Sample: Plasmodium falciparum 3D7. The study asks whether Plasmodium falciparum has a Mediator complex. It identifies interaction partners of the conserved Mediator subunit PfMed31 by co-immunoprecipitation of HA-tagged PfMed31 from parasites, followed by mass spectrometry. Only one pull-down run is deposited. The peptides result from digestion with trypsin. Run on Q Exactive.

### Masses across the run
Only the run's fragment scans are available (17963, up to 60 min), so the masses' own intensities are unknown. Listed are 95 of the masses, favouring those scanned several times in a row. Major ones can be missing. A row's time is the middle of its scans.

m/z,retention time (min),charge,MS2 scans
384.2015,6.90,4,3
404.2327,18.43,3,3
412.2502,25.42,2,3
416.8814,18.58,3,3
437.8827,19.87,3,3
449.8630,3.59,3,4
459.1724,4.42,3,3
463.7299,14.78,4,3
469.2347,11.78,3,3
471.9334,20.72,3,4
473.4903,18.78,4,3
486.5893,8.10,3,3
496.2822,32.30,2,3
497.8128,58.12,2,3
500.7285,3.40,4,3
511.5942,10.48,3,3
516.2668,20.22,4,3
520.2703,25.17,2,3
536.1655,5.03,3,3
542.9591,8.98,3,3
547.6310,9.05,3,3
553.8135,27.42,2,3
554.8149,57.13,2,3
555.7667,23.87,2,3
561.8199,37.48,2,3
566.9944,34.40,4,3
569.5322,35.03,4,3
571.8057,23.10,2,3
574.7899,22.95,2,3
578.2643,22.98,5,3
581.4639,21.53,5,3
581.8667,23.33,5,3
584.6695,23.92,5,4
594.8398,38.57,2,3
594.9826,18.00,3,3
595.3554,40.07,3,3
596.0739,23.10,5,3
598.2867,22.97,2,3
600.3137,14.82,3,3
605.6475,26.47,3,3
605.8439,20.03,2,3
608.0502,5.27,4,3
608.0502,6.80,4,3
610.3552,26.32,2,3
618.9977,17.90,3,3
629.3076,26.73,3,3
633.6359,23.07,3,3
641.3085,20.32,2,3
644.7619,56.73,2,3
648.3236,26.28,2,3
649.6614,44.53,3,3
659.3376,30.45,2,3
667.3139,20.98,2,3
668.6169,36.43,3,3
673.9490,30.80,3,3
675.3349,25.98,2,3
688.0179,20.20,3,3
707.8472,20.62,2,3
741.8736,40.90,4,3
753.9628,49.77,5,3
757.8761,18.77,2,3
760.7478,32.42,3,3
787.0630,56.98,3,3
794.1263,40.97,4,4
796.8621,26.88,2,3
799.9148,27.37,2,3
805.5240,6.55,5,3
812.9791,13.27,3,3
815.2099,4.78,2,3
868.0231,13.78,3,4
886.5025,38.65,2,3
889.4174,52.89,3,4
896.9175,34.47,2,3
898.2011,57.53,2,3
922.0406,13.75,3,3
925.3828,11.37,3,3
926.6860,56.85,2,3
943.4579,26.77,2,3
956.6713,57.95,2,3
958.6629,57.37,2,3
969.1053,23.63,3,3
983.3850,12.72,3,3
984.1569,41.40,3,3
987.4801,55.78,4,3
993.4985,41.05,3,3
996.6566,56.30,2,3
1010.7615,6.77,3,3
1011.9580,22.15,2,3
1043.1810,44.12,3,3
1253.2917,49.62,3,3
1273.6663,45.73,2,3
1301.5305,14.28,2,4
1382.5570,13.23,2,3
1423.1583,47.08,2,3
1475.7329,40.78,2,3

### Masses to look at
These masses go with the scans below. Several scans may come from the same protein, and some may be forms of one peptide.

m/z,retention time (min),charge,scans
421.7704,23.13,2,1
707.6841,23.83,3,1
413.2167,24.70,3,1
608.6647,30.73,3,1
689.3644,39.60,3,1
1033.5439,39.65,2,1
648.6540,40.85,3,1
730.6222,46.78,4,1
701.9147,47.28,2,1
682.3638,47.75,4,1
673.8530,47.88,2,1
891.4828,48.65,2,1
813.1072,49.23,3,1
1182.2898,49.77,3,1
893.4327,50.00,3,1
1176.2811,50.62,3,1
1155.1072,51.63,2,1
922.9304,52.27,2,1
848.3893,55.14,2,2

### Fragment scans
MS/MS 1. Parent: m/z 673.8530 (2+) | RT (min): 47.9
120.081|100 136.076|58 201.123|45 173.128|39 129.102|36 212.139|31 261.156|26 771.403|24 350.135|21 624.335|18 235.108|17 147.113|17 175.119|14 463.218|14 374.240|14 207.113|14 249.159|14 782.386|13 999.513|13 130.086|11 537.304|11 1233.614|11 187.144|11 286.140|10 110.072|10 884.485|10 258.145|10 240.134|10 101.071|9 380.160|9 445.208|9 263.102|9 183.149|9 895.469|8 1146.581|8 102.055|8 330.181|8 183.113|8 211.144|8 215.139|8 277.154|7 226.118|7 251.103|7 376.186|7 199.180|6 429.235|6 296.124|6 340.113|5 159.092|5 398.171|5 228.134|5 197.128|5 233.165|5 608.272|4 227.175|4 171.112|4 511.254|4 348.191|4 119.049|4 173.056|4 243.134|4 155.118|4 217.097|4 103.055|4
Rank 1: ISFDIFSYLNK, probability 0.99
From: Signal recognition particle subunit SRP68 (PF3D7_0621900, C6KT56)
Peak annotations: 120.08 = imm. F, 136.08 = imm. Y, 201.12 = b2, 173.13 = a2, 129.10 = y1-18, 261.16 = y2, 771.40 = y6, 350.14 = internal-SFD, 624.34 = y5, 235.11 = internal-SF, 147.11 = y1, 463.22 = b4, 374.24 = y3, 207.11 = internal-SF-28, 249.16 = internal-YL-28, 999.51 = y8, 130.09 = y1-17, 537.30 = y4, 1233.61 = y10, 884.49 = y7, 380.16 = internal-FSY-18, 445.21 = b4-18, 263.10 = internal-FD, 1146.58 = y9, 330.18 = b3-18, 183.11 = b2-18, 277.15 = internal-YL, 251.10 = internal-SY, 376.19 = internal-FDI, 398.17 = internal-FSY, 228.13 = internal-LN, 511.25 = internal-IFSY, 348.19 = b3, 217.10 = internal-SF-18

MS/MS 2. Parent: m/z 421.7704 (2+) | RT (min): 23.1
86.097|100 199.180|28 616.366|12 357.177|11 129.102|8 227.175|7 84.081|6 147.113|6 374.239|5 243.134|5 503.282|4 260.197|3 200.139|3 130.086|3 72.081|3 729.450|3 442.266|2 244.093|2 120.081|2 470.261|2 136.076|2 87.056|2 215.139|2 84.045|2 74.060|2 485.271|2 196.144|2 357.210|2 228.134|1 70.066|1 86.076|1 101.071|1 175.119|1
Rank 1: LLLENIK, probability 0.98
From: aspartate--tRNA ligase (PF3D7_0102900, Q8I2B1)
Peak annotations: 86.10 = imm. L/I, 199.18 = a2, 616.37 = y5, 357.18 = internal-LEN, 129.10 = y1-18, 227.18 = b2, 84.08 = imm. K-17, 147.11 = y1, 374.24 = y3, 243.13 = internal-LE, 503.28 = y4, 260.20 = y2, 200.14 = internal-NI-28, 130.09 = y1-17, 729.45 = y6, 244.09 = internal-EN, 470.26 = internal-LLEN, 87.06 = imm. N, 215.14 = internal-LE-28, 84.05 = imm. E-18, 485.27 = y4-18, 357.21 = y3-17, 228.13 = internal-NI

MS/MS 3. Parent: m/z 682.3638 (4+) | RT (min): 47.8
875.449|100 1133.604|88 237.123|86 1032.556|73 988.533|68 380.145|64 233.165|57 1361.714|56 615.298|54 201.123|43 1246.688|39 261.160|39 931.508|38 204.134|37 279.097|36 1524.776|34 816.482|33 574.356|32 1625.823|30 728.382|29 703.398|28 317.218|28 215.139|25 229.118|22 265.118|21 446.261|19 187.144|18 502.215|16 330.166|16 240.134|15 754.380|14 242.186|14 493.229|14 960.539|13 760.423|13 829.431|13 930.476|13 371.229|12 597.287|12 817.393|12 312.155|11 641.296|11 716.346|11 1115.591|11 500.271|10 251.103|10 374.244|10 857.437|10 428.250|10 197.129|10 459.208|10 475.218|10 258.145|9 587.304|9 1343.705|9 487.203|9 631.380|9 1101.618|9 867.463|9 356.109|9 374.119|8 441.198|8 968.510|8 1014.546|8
Rank 1: LFLKEEDILTYDLTTDLEKELGK, probability 0.99
From: aspartate--tRNA ligase (PF3D7_0102900, Q8I2B1)
Peak annotations: 875.45 = b7, 1133.60 = y10, 237.12 = internal-TY-28, 1032.56 = y9, 988.53 = b8, 380.15 = internal-TYD, 233.17 = a2, 1361.71 = y12, 201.12 = internal-DI-28, 1246.69 = y11, 261.16 = b2, 931.51 = y8, 204.13 = y2, 279.10 = internal-YD, 1524.78 = y13, 816.48 = y7, 574.36 = y5, 1625.82 = y14, 703.40 = y6, 317.22 = y3, 215.14 = internal-LT, 229.12 = internal-DI, 265.12 = internal-TY, 446.26 = y4, 187.14 = internal-LT-28, 502.22 = internal-KEED, 330.17 = internal-DLT, 240.13 = internal-KE-18, 754.38 = y13-17(2+), 242.19 = internal-LK, 493.23 = internal-LTYD, 960.54 = a8, 760.42 = b6, 371.23 = internal-LKE, 312.16 = internal-DLT-18, 1115.59 = y10-18, 500.27 = internal-LKEE, 251.10 = internal-YD-28, 374.24 = b3, 857.44 = b7-18, 428.25 = y4-18, 197.13 = internal-LT-18, 459.21 = internal-TDLE, 258.15 = internal-KE, 1343.71 = y12-18, 487.20 = internal-EEDI, 631.38 = b5, 1101.62 = b9, 356.11 = internal-EED-18, 374.12 = internal-EED, 1014.55 = y9-18

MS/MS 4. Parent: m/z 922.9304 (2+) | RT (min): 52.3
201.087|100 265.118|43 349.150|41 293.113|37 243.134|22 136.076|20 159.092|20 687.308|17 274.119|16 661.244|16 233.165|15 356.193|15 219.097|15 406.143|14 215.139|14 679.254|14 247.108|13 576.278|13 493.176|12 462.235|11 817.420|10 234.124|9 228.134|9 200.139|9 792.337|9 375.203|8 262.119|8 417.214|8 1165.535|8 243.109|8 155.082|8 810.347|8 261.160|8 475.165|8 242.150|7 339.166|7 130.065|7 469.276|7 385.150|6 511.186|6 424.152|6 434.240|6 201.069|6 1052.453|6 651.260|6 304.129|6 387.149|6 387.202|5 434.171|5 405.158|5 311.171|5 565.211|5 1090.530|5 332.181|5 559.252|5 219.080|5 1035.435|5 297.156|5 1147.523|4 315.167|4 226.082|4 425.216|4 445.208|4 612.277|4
Rank 1: EYMSWLQNISNFIEA, probability 0.99
From: Mitochondrial acidic protein MAM33, putative (PF3D7_1434800, Q8ILB6)
Peak annotations: 201.09 = y2-18, 265.12 = a2, 349.15 = internal-SNF, 293.11 = b2, 243.13 = internal-IE, 136.08 = imm. Y, 159.09 = imm. W, 274.12 = internal-SW, 233.17 = internal-FI-28, 356.19 = internal-LQN, 219.10 = y2, 406.14 = b3-18, 215.14 = internal-IE-28, 679.25 = b5-18, 493.18 = b4-18, 462.24 = internal-ISNF, 234.12 = internal-NF-28, 228.13 = internal-NI, 200.14 = internal-NI-28, 792.34 = b6-18, 375.20 = internal-NFI, 262.12 = internal-NF, 1165.54 = b9, 243.11 = internal-QN, 810.35 = b6, 261.16 = internal-FI, 242.15 = internal-LQ, 469.28 = internal-LQNI, 511.19 = b4, 424.15 = b3, 201.07 = internal-MS-18, 1052.45 = b8, 387.15 = internal-MSW-18, 387.20 = internal-SWL, 405.16 = internal-MSW, 332.18 = y3, 219.08 = internal-MS, 297.16 = internal-NIS-18, 1147.52 = b9-18, 315.17 = internal-NIS

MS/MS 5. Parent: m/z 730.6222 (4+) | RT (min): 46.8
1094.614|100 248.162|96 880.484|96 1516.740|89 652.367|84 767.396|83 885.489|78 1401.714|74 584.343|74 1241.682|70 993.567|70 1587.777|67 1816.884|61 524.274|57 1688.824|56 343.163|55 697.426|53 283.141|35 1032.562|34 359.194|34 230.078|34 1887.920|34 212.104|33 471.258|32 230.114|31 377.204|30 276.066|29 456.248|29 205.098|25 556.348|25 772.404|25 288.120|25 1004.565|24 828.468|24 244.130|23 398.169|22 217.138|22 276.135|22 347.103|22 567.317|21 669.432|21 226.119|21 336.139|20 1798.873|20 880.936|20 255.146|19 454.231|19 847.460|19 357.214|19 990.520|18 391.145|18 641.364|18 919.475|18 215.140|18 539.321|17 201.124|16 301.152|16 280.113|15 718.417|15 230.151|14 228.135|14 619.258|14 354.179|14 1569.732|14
Rank 1: LKDNILMGFAGATADC(cam)FTLLDKFETK, probability 0.99
From: ATP-dependent protease subunit ClpQ (PF3D7_1230400, Q8I5B6)
Peak annotations: 1094.61 = y9, 248.16 = y2, 880.48 = y7, 1516.74 = y12, 652.37 = y5, 767.40 = y6, 885.49 = b8, 1401.71 = y11, 584.34 = b5, 1241.68 = y10, 993.57 = y8, 1587.78 = y13, 1816.88 = y16, 524.27 = y4, 1688.82 = y14, 343.16 = internal-DNI, 697.43 = b6, 1032.56 = b9, 359.19 = y3-18, 230.08 = internal-DN, 1887.92 = y17, 212.10 = internal-GAT-18, 471.26 = b4, 230.11 = internal-GAT, 377.20 = y3, 276.07 = internal-DC(cam), 456.25 = internal-DNIL, 205.10 = internal-GF, 556.35 = a5, 288.12 = internal-TAD, 1004.57 = a9, 828.47 = b7, 244.13 = internal-KD, 276.14 = internal-GFA, 347.10 = internal-ADC(cam), 567.32 = b5-17, 669.43 = a6, 336.14 = internal-MGF, 1798.87 = y16-18, 454.23 = b4-17, 357.21 = b3, 215.14 = internal-TL, 301.15 = internal-AGAT, 230.15 = y2-18, 228.14 = internal-NI

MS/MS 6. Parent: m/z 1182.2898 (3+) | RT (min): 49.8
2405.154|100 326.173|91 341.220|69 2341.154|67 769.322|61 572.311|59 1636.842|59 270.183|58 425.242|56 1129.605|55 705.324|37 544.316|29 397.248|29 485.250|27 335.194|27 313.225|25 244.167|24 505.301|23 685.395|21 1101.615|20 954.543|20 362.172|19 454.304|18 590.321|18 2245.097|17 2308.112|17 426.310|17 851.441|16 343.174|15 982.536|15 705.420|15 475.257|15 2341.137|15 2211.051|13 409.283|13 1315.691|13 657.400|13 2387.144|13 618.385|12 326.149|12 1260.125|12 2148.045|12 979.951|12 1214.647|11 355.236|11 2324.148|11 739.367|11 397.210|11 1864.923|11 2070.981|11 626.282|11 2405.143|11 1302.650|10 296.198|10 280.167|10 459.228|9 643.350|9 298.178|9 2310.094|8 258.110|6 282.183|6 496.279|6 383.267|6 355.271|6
Rank 1: LGVIAPIDVFIPPGPTGM(ox)DPSHTSFFQSLGISTK picked at isotope +2, probability 0.45 or LGVIAPIDVFIPP(ox)GPTGMDPSHTSFFQSLGISTK picked at isotope +2, probability 0.35 or another sequence or form, probability 0.20
From: 60S acidic ribosomal protein P0 (PF3D7_1130200, Q8II61)
Peak annotations for the first candidate: 326.17 = internal-PID, 341.22 = internal-GVIA, 2341.15 = y23-64, 572.31 = internal-PIDVF, 1636.84 = y15, 270.18 = b3, 425.24 = internal-PIDV, 335.19 = y3, 505.30 = y5, 685.40 = internal-PIDVFI, 362.17 = internal-DVF, 454.30 = b5, 2308.11 = y22, 426.31 = a5, 705.42 = y7, 475.26 = internal-IDVF, 2211.05 = y21, 1315.69 = y12, 2387.14 = y23-18, 618.39 = y6, 326.15 = internal-SHT, 1214.65 = y11, 397.21 = internal-APID, 2405.14 = y23, 282.18 = internal-IAP, 383.27 = b4, 355.27 = a4

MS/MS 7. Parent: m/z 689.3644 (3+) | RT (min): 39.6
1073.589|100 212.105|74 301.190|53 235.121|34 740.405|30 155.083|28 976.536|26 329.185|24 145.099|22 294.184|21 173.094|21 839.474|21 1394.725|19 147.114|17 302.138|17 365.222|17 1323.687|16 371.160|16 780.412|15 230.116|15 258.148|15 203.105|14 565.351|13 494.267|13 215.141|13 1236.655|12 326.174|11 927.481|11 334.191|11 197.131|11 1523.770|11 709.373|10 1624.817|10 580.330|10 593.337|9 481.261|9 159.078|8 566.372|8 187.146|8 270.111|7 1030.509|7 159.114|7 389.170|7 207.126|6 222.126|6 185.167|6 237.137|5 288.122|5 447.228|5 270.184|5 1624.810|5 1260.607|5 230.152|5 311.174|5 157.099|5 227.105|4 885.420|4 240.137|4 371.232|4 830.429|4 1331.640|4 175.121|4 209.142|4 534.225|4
Rank 1: ATGVITEASYPHVFVEAFK, probability 0.90
From: 60S acidic ribosomal protein P0 (PF3D7_1130200, Q8II61)
Peak annotations: 1073.59 = y9, 212.11 = b3-18, 301.19 = a4, 235.12 = internal-PH, 740.41 = y6, 155.08 = b2-18, 976.54 = y8, 329.19 = b4, 145.10 = a2, 294.18 = y2, 173.09 = b2, 839.47 = y7, 1394.73 = y12, 147.11 = y1, 302.14 = internal-TEA, 365.22 = y3, 1323.69 = y11, 230.12 = b3, 258.15 = internal-TGV, 494.27 = y4, 215.14 = internal-IT, 1236.66 = y10, 334.19 = internal-PHV, 197.13 = internal-IT-18, 1523.77 = y13, 709.37 = internal-PHVFVE, 580.33 = internal-PHVFV, 593.34 = y5, 481.26 = internal-PHVF, 159.08 = internal-TG, 187.15 = internal-IT-28, 270.11 = internal-EAS-18, 389.17 = internal-TEAS, 207.13 = internal-PH-28, 237.14 = internal-HV, 288.12 = internal-EAS, 447.23 = internal-FVEA, 270.18 = internal-GVI, 1624.81 = y14, 311.17 = b4-18, 157.10 = internal-GV, 240.14 = internal-TGV-18, 371.23 = internal-TGVI, 830.43 = b9, 209.14 = internal-HV-28

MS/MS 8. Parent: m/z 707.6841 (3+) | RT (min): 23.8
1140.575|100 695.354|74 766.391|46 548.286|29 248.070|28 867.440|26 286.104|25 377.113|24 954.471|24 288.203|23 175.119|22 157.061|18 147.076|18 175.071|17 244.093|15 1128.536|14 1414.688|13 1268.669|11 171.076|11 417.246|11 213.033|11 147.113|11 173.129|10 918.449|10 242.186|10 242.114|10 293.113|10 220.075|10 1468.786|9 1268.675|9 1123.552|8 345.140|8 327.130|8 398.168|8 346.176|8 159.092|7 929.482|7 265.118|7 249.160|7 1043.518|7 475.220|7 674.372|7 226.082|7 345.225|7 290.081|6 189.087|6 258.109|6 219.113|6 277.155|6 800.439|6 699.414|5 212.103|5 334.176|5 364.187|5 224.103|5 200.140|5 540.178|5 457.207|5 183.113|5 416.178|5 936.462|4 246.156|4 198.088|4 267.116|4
Rank 1: SC(cam)EYISLKPNENNNIVAR, probability 0.99
From: DNA-directed RNA polymerase II subunit RPB9, putative (PF3D7_0110400, Q8I241)
Peak annotations: 1140.58 = y10, 248.07 = b2, 377.11 = b3, 175.12 = y1, 1268.67 = y11, 220.08 = a2, 1468.79 = y13, 1123.55 = y10-17, 346.18 = internal-YIS-18, 929.48 = y8, 1043.52 = y9, 345.23 = y3, 800.44 = y7, 364.19 = internal-YIS, 540.18 = b4, 246.16 = y2

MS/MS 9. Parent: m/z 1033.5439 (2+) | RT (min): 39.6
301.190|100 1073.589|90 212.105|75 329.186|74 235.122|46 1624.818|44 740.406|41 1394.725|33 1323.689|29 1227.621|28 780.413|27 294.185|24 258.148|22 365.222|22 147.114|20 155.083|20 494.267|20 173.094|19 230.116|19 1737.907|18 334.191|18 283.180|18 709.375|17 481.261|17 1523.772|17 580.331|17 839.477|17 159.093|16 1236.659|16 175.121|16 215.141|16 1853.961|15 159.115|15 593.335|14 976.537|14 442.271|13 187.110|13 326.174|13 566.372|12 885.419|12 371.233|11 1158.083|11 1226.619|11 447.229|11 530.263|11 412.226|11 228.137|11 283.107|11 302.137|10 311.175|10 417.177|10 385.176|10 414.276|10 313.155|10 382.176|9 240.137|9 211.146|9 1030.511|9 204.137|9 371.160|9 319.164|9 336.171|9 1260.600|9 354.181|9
The same neutral mass as scan 7, in a different charge state and at about the same time. Shared peaks include scan 7's y7, y8, y9, y10, y11, y12, y13 and y14.
Rank 1: ATGVITEASYPHVFVEAFK, probability 0.90
From: 60S acidic ribosomal protein P0 (PF3D7_1130200, Q8II61)
Peak annotations: 301.19 = a4, 1073.59 = y9, 212.11 = b3-18, 329.19 = b4, 235.12 = internal-PH, 1624.82 = y14, 740.41 = y6, 1394.73 = y12, 1323.69 = y11, 1227.62 = b12, 294.19 = y2, 258.15 = internal-TGV, 365.22 = y3, 147.11 = y1, 155.08 = b2-18, 494.27 = y4, 173.09 = b2, 230.12 = b3, 1737.91 = y15, 334.19 = internal-PHV, 709.38 = internal-PHVFVE, 481.26 = internal-PHVF, 1523.77 = y13, 580.33 = internal-PHVFV, 839.48 = y7, 1236.66 = y10, 215.14 = internal-IT, 593.34 = y5, 976.54 = y8, 442.27 = b5, 371.23 = internal-TGVI, 447.23 = internal-FVEA, 302.14 = internal-TEA, 311.18 = b4-18, 414.28 = a5, 240.14 = internal-TGV-18

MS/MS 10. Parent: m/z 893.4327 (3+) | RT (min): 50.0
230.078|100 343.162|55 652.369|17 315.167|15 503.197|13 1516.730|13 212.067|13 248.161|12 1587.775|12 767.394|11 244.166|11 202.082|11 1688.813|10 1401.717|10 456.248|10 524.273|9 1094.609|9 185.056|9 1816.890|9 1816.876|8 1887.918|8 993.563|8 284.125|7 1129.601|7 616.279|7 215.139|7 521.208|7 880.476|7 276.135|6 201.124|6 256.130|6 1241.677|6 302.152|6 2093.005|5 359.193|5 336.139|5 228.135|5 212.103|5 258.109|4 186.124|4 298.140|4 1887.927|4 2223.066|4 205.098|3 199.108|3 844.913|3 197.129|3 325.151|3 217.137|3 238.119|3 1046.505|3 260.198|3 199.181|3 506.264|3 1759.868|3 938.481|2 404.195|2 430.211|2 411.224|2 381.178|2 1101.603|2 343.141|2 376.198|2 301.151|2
Against scan 5, this peptide measures about 241.18 Da lighter. The peaks in common include that scan's y9, y10, y11, y12, y13, y14, y16 and y17. Shifted by that mass: that scan's b4 to 230.08 (b2 here), b5 to 343.16 (b3 here), b6 to 456.25 (b4 here).
Rank 1: DNILMGFAGATADC(cam)FTLLDKFETK, probability 0.99
From: ATP-dependent protease subunit ClpQ (PF3D7_1230400, Q8I5B6)
Peak annotations: 230.08 = b2, 343.16 = b3, 652.37 = y5, 315.17 = a3, 1516.73 = y12, 212.07 = b2-18, 248.16 = y2, 1587.78 = y13, 767.39 = y6, 202.08 = a2, 1688.81 = y14, 1401.72 = y11, 456.25 = b4, 524.27 = y4, 1094.61 = y9, 1816.88 = y16, 1887.92 = y17, 993.56 = y8, 215.14 = internal-TL, 880.48 = y7, 276.14 = internal-GFA, 1241.68 = y10, 302.15 = internal-LMG, 359.19 = y3-18, 336.14 = internal-MGF, 228.14 = internal-NI, 2223.07 = y20, 205.10 = internal-GF, 844.91 = y14(2+), 197.13 = internal-TL-18, 325.15 = b3-18, 1046.51 = y19(2+), 506.26 = y4-18, 1759.87 = y15, 301.15 = internal-AGAT

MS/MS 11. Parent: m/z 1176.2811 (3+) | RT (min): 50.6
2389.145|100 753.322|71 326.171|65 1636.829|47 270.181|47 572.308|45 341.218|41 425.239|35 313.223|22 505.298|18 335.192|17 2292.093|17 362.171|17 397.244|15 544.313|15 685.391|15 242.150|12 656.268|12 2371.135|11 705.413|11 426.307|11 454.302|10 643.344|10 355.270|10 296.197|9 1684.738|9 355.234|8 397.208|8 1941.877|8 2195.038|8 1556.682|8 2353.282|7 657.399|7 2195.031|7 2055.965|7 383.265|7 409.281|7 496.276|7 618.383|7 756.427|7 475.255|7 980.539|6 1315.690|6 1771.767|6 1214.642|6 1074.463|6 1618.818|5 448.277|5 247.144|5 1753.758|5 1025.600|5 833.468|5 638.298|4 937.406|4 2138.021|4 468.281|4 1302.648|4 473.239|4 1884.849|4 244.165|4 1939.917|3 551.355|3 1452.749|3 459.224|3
Rank 1: LGVIAPIDVFIPPGPTGMDPSHTSFFQSLGISTK, probability 0.99
From: 60S acidic ribosomal protein P0 (PF3D7_1130200, Q8II61)
Peak annotations: 2389.15 = y23, 326.17 = internal-PID, 1636.83 = y15, 270.18 = b3, 572.31 = internal-PIDVF, 341.22 = internal-GVIA, 425.24 = internal-PIDV, 505.30 = y5, 335.19 = y3, 2292.09 = y22, 362.17 = internal-DVF, 685.39 = internal-PIDVFI, 2371.14 = y23-18, 705.41 = y7, 426.31 = a5, 454.30 = b5, 355.27 = a4, 397.21 = internal-APID, 2195.04 = y21, 383.27 = b4, 618.38 = y6, 475.26 = internal-IDVF, 980.54 = y9, 1315.69 = y12, 1214.64 = y11, 1618.82 = y15-18, 448.28 = y4, 1025.60 = b10, 833.47 = y8, 2138.02 = y20, 1939.92 = y18, 551.36 = b6, 1452.75 = y13

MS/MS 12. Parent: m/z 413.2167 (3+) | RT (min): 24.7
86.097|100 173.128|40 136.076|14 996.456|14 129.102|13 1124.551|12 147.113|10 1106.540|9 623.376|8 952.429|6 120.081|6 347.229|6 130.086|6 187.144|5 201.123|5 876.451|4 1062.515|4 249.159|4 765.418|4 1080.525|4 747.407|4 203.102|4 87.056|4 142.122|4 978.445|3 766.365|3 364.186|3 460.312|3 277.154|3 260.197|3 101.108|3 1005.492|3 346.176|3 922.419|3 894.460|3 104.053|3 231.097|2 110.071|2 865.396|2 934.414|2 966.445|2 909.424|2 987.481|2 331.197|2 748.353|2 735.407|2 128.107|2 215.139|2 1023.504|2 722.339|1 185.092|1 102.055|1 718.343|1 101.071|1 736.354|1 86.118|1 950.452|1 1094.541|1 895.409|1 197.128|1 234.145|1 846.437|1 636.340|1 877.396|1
Rank 1: no peptide assigned

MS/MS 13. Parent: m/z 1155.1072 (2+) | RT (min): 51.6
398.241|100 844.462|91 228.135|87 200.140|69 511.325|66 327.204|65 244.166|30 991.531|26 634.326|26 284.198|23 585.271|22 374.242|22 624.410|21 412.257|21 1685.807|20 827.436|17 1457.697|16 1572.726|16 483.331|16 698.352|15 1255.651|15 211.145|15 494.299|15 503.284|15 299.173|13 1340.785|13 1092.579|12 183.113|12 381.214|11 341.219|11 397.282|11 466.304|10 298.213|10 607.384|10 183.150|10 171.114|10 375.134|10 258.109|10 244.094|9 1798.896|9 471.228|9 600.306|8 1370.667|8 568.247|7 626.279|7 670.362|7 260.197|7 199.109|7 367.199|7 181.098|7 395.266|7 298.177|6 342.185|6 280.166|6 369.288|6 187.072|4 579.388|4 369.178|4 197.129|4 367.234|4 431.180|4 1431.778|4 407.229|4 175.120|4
Rank 1: NIVALIIDSDYTFPLMENIK, probability 0.99
From: 60S acidic ribosomal protein P0 (PF3D7_1130200, Q8II61)
Peak annotations: 398.24 = b4, 844.46 = y7, 228.14 = b2, 200.14 = a2, 511.33 = b5, 327.20 = b3, 991.53 = y8, 634.33 = y5, 284.20 = internal-IVA, 585.27 = internal-PLMEN, 374.24 = y3, 624.41 = b6, 1685.81 = y14, 827.44 = y7-17, 1457.70 = y12, 1572.73 = y13, 483.33 = a5, 698.35 = internal-PLMENI, 1255.65 = y10, 211.15 = internal-PL, 494.30 = b5-17, 503.28 = y4, 1092.58 = y9, 381.21 = b4-17, 397.28 = internal-IVAL, 298.21 = internal-ALI, 607.38 = b6-17, 183.15 = internal-PL-28, 171.11 = internal-VA, 375.13 = internal-MEN, 244.09 = internal-EN, 1798.90 = y15, 471.23 = internal-PLME, 1370.67 = y11, 260.20 = y2, 342.19 = internal-PLM, 431.18 = internal-IDSD

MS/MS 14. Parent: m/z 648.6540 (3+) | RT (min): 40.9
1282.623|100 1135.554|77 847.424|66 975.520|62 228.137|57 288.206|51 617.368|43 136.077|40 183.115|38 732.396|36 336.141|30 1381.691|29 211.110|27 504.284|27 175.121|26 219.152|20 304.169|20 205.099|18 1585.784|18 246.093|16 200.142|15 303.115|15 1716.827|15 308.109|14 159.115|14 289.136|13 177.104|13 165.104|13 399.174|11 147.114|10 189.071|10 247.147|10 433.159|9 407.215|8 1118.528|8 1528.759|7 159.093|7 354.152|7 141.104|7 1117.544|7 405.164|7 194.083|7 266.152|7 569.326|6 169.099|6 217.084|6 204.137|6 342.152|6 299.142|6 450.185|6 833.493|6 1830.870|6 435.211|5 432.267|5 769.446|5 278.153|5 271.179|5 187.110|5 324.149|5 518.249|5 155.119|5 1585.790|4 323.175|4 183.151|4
Rank 1: LNMGFVFC(cam)KDDLSEIR, probability 0.90
From: 60S acidic ribosomal protein P0 (PF3D7_1130200, Q8II61)
Peak annotations: 1282.62 = y10, 1135.55 = y9, 847.42 = y7, 975.52 = y8, 228.14 = b2, 288.21 = y2, 617.37 = y5, 732.40 = y6, 336.14 = internal-MGF, 1381.69 = y11, 211.11 = b2-17, 504.28 = y4, 175.12 = y1, 219.15 = internal-FV-28, 304.17 = internal-GFV, 205.10 = internal-GF, 1585.78 = y13, 246.09 = internal-NM, 200.14 = a2, 303.12 = internal-NMG, 1716.83 = y14, 308.11 = internal-FC(cam), 289.14 = internal-C(cam)K, 177.10 = internal-GF-28, 399.17 = b4-17, 189.07 = internal-MG, 247.15 = internal-FV, 1118.53 = y9-17, 1528.76 = y12, 1117.54 = y9-18, 217.08 = internal-SE, 342.15 = b3-17, 450.19 = internal-NMGF, 1830.87 = y15, 435.21 = internal-MGFV, 271.18 = y2-17

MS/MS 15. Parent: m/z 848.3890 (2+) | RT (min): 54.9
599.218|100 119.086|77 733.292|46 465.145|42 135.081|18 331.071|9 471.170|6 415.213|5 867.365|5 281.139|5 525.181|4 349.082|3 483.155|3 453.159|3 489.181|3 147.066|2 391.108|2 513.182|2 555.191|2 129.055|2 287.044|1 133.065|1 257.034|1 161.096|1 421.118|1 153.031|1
Rank 1: none found

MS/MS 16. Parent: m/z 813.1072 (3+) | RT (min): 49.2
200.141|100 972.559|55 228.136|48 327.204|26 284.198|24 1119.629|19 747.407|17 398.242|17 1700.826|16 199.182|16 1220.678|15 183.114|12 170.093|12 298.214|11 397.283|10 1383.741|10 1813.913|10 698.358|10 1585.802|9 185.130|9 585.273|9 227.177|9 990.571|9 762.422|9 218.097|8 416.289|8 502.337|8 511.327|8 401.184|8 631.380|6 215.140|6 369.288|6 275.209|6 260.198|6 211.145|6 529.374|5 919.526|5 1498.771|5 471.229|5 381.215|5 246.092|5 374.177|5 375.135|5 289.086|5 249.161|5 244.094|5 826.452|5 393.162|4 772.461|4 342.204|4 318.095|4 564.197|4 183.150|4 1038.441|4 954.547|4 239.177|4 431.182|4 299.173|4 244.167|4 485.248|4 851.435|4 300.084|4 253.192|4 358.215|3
Compared with scan 13, this peptide measures about 128.10 Da heavier. Recurring here: scan 13's b2, b3, b4 and b5. Moved by the same mass: scan 13's y3 to 502.34 (y4 here), y4 to 631.38 (y5 here), y5 to 762.42 (y6 here), y7 to 972.56 (y8 here), y8 to 1119.63 (y9 here).
Rank 1: NIVALIIDSDYTFPLMENIKK, probability 0.99
From: 60S acidic ribosomal protein P0 (PF3D7_1130200, Q8II61)
Peak annotations: 200.14 = a2, 972.56 = y8, 228.14 = b2, 327.20 = b3, 284.20 = internal-IVA, 1119.63 = y9, 398.24 = b4, 1700.83 = y14, 199.18 = internal-LI-28, 1220.68 = y10, 298.21 = internal-ALI, 397.28 = internal-IVAL, 1383.74 = y11, 1813.91 = y15, 698.36 = internal-PLMENI, 1585.80 = y13, 185.13 = internal-AL, 585.27 = internal-PLMEN, 227.18 = internal-LI, 762.42 = y6, 502.34 = y4, 511.33 = b5, 631.38 = y5, 275.21 = y2, 211.15 = internal-PL, 1498.77 = y12, 471.23 = internal-PLME, 381.22 = b4-17, 374.18 = internal-LME, 375.14 = internal-MEN, 244.09 = internal-EN, 342.20 = internal-IID, 318.10 = internal-DSD, 183.15 = internal-PL-28, 954.55 = y8-18, 431.18 = internal-IDSD, 300.08 = internal-DSD-18, 358.22 = internal-FPL
Another precursor seems to contribute: NMFEC(cam)DKLMYIAFNEIGVLK [z=3] - 246.09 = b2, 260.20 = y2, 393.16 = b3, 416.29 = y4, 529.37 = y5, 772.46 = y7, 919.53 = y8, 990.57 = y9, 1038.44 = b8

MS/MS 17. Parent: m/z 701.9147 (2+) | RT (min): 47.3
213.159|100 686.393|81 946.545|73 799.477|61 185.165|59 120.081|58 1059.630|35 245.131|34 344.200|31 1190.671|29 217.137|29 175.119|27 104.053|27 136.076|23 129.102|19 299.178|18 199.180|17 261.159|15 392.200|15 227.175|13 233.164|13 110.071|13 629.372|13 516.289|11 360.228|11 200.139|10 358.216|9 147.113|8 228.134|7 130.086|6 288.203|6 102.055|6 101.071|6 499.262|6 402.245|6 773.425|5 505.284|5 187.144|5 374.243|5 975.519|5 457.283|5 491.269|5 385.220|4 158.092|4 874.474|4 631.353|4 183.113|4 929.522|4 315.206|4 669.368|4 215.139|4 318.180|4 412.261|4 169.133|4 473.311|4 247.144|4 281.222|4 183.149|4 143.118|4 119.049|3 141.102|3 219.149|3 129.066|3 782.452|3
Rank 1: VLMLFLGLNNIR, probability 0.99
From: aspartate--tRNA ligase (PF3D7_0102900, Q8I2B1)
Peak annotations: 213.16 = b2, 686.39 = y6, 946.55 = y8, 799.48 = y7, 185.17 = a2, 120.08 = imm. F, 1059.63 = y9, 245.13 = internal-LM, 344.20 = b3, 1190.67 = y10, 217.14 = internal-LM-28, 175.12 = y1, 104.05 = imm. M, 261.16 = internal-LF, 392.20 = internal-MLF, 233.16 = internal-LF-28, 629.37 = y5, 516.29 = y4, 200.14 = internal-LN-28, 358.22 = internal-LML, 228.13 = internal-LN, 288.20 = y2, 499.26 = y4-17, 402.25 = y3, 505.28 = internal-LMLF, 374.24 = internal-LFL, 457.28 = b4, 385.22 = y3-17, 158.09 = y1-17, 929.52 = y8-17, 669.37 = y6-17, 318.18 = internal-FLG, 782.45 = y7-17

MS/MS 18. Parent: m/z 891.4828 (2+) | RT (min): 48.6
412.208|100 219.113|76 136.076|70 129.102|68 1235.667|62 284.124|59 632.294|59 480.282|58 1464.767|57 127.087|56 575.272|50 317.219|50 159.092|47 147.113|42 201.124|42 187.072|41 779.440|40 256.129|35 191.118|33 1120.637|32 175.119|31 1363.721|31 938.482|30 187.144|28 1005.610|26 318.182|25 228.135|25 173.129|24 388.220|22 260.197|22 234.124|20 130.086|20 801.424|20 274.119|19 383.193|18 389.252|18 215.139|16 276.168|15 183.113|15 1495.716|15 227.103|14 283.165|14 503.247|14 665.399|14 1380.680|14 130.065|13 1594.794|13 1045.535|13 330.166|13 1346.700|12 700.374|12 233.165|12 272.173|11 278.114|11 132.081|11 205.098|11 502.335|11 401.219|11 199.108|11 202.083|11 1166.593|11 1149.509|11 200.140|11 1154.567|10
Rank 1: FAVTQDDLINYLLTR, probability 0.90
From: 50S ribosomal protein L9, apicoplast, putative (PF3D7_0310000, Q9NLA7)
Peak annotations: 219.11 = b2, 136.08 = imm. Y, 1235.67 = y10, 1464.77 = y12, 779.44 = y6, 191.12 = a2, 1120.64 = y9, 175.12 = y1, 1363.72 = y11, 1005.61 = y8, 318.18 = b3, 389.25 = y3, 276.17 = y2, 665.40 = y5, 1346.70 = y11-17, 502.34 = y4, 401.22 = b4-18

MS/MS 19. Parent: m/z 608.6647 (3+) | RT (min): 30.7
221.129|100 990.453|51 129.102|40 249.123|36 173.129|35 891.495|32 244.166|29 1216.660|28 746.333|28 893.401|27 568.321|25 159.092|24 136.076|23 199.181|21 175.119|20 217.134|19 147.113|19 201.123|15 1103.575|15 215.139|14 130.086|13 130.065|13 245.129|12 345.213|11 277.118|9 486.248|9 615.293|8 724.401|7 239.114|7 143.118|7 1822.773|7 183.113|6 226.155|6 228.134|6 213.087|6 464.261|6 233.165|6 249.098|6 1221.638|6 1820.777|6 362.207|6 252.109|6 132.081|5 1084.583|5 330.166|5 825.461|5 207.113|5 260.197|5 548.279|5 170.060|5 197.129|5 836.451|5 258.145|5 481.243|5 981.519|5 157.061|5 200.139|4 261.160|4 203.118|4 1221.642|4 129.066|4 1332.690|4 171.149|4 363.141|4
Rank 1: TFLLQHNFVEIHTPK, probability 0.99
From: aspartate--tRNA ligase (PF3D7_0102900, Q8I2B1)
Peak annotations: 221.13 = a2, 129.10 = y1-18, 249.12 = b2, 244.17 = y2, 147.11 = y1, 130.09 = y1-17, 345.21 = y3, 724.40 = y6, 226.16 = y2-18, 464.26 = y4-18, 1221.64 = y10, 362.21 = b3, 1084.58 = y9, 481.24 = internal-EIHT

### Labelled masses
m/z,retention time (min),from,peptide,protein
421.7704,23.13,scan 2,LLLENIK,aspartate--tRNA ligase (Q8I2B1)
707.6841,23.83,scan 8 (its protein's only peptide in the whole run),SC(cam)EYISLKPNENNNIVAR,"DNA-directed RNA polymerase II subunit RPB9, putative (Q8I241) (rests on one peptide)"
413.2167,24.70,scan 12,unknown,-
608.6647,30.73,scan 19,TFLLQHNFVEIHTPK,aspartate--tRNA ligase (Q8I2B1)
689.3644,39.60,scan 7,ATGVITEASYPHVFVEAFK,60S acidic ribosomal protein P0 (Q8II61)
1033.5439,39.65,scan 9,ATGVITEASYPHVFVEAFK,60S acidic ribosomal protein P0 (Q8II61)
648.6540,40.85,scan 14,LNMGFVFC(cam)KDDLSEIR,60S acidic ribosomal protein P0 (Q8II61)
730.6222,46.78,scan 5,LKDNILMGFAGATADC(cam)FTLLDKFETK,ATP-dependent protease subunit ClpQ (Q8I5B6)
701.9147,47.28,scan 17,VLMLFLGLNNIR,aspartate--tRNA ligase (Q8I2B1)
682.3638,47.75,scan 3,LFLKEEDILTYDLTTDLEKELGK,aspartate--tRNA ligase (Q8I2B1)
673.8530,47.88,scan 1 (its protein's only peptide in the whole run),ISFDIFSYLNK,Signal recognition particle subunit SRP68 (C6KT56) (rests on one peptide)
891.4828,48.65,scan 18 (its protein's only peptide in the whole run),FAVTQDDLINYLLTR,"50S ribosomal protein L9, apicoplast, putative (Q9NLA7) (rests on one peptide)"
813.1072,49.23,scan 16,NIVALIIDSDYTFPLMENIKK,60S acidic ribosomal protein P0 (Q8II61)
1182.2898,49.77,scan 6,LGVIAPIDVFIPPGPTGM(ox)DPSHTSFFQSLGISTK picked at isotope +2 (site uncertain),60S acidic ribosomal protein P0 (Q8II61)
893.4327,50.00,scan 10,DNILMGFAGATADC(cam)FTLLDKFETK,ATP-dependent protease subunit ClpQ (Q8I5B6)
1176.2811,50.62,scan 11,LGVIAPIDVFIPPGPTGMDPSHTSFFQSLGISTK,60S acidic ribosomal protein P0 (Q8II61)
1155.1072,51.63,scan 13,NIVALIIDSDYTFPLMENIK,60S acidic ribosomal protein P0 (Q8II61)
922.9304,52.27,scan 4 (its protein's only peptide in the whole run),EYMSWLQNISNFIEA,"Mitochondrial acidic protein MAM33, putative (Q8ILB6) (rests on one peptide)"
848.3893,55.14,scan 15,unknown,-

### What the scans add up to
- Scans 2, 3, 17 and 19: 4 peptides of aspartate--tRNA ligase (PF3D7_0102900, Q8I2B1). These scans cover residues 326-340, 481-503, 562-568 and 601-612 of its 626 residues.
- Scans 5 and 10: 2 peptides of ATP-dependent protease subunit ClpQ (PF3D7_1230400, Q8I5B6). These scans cover residues 74-99 of its 207 residues.
- Scans 6, 7, 9, 11, 13, 14 and 16: 5 peptides of 60S acidic ribosomal protein P0 (PF3D7_1130200, Q8II61). These scans cover residues 84-99, 113-146 and 228-267 of its 316 residues.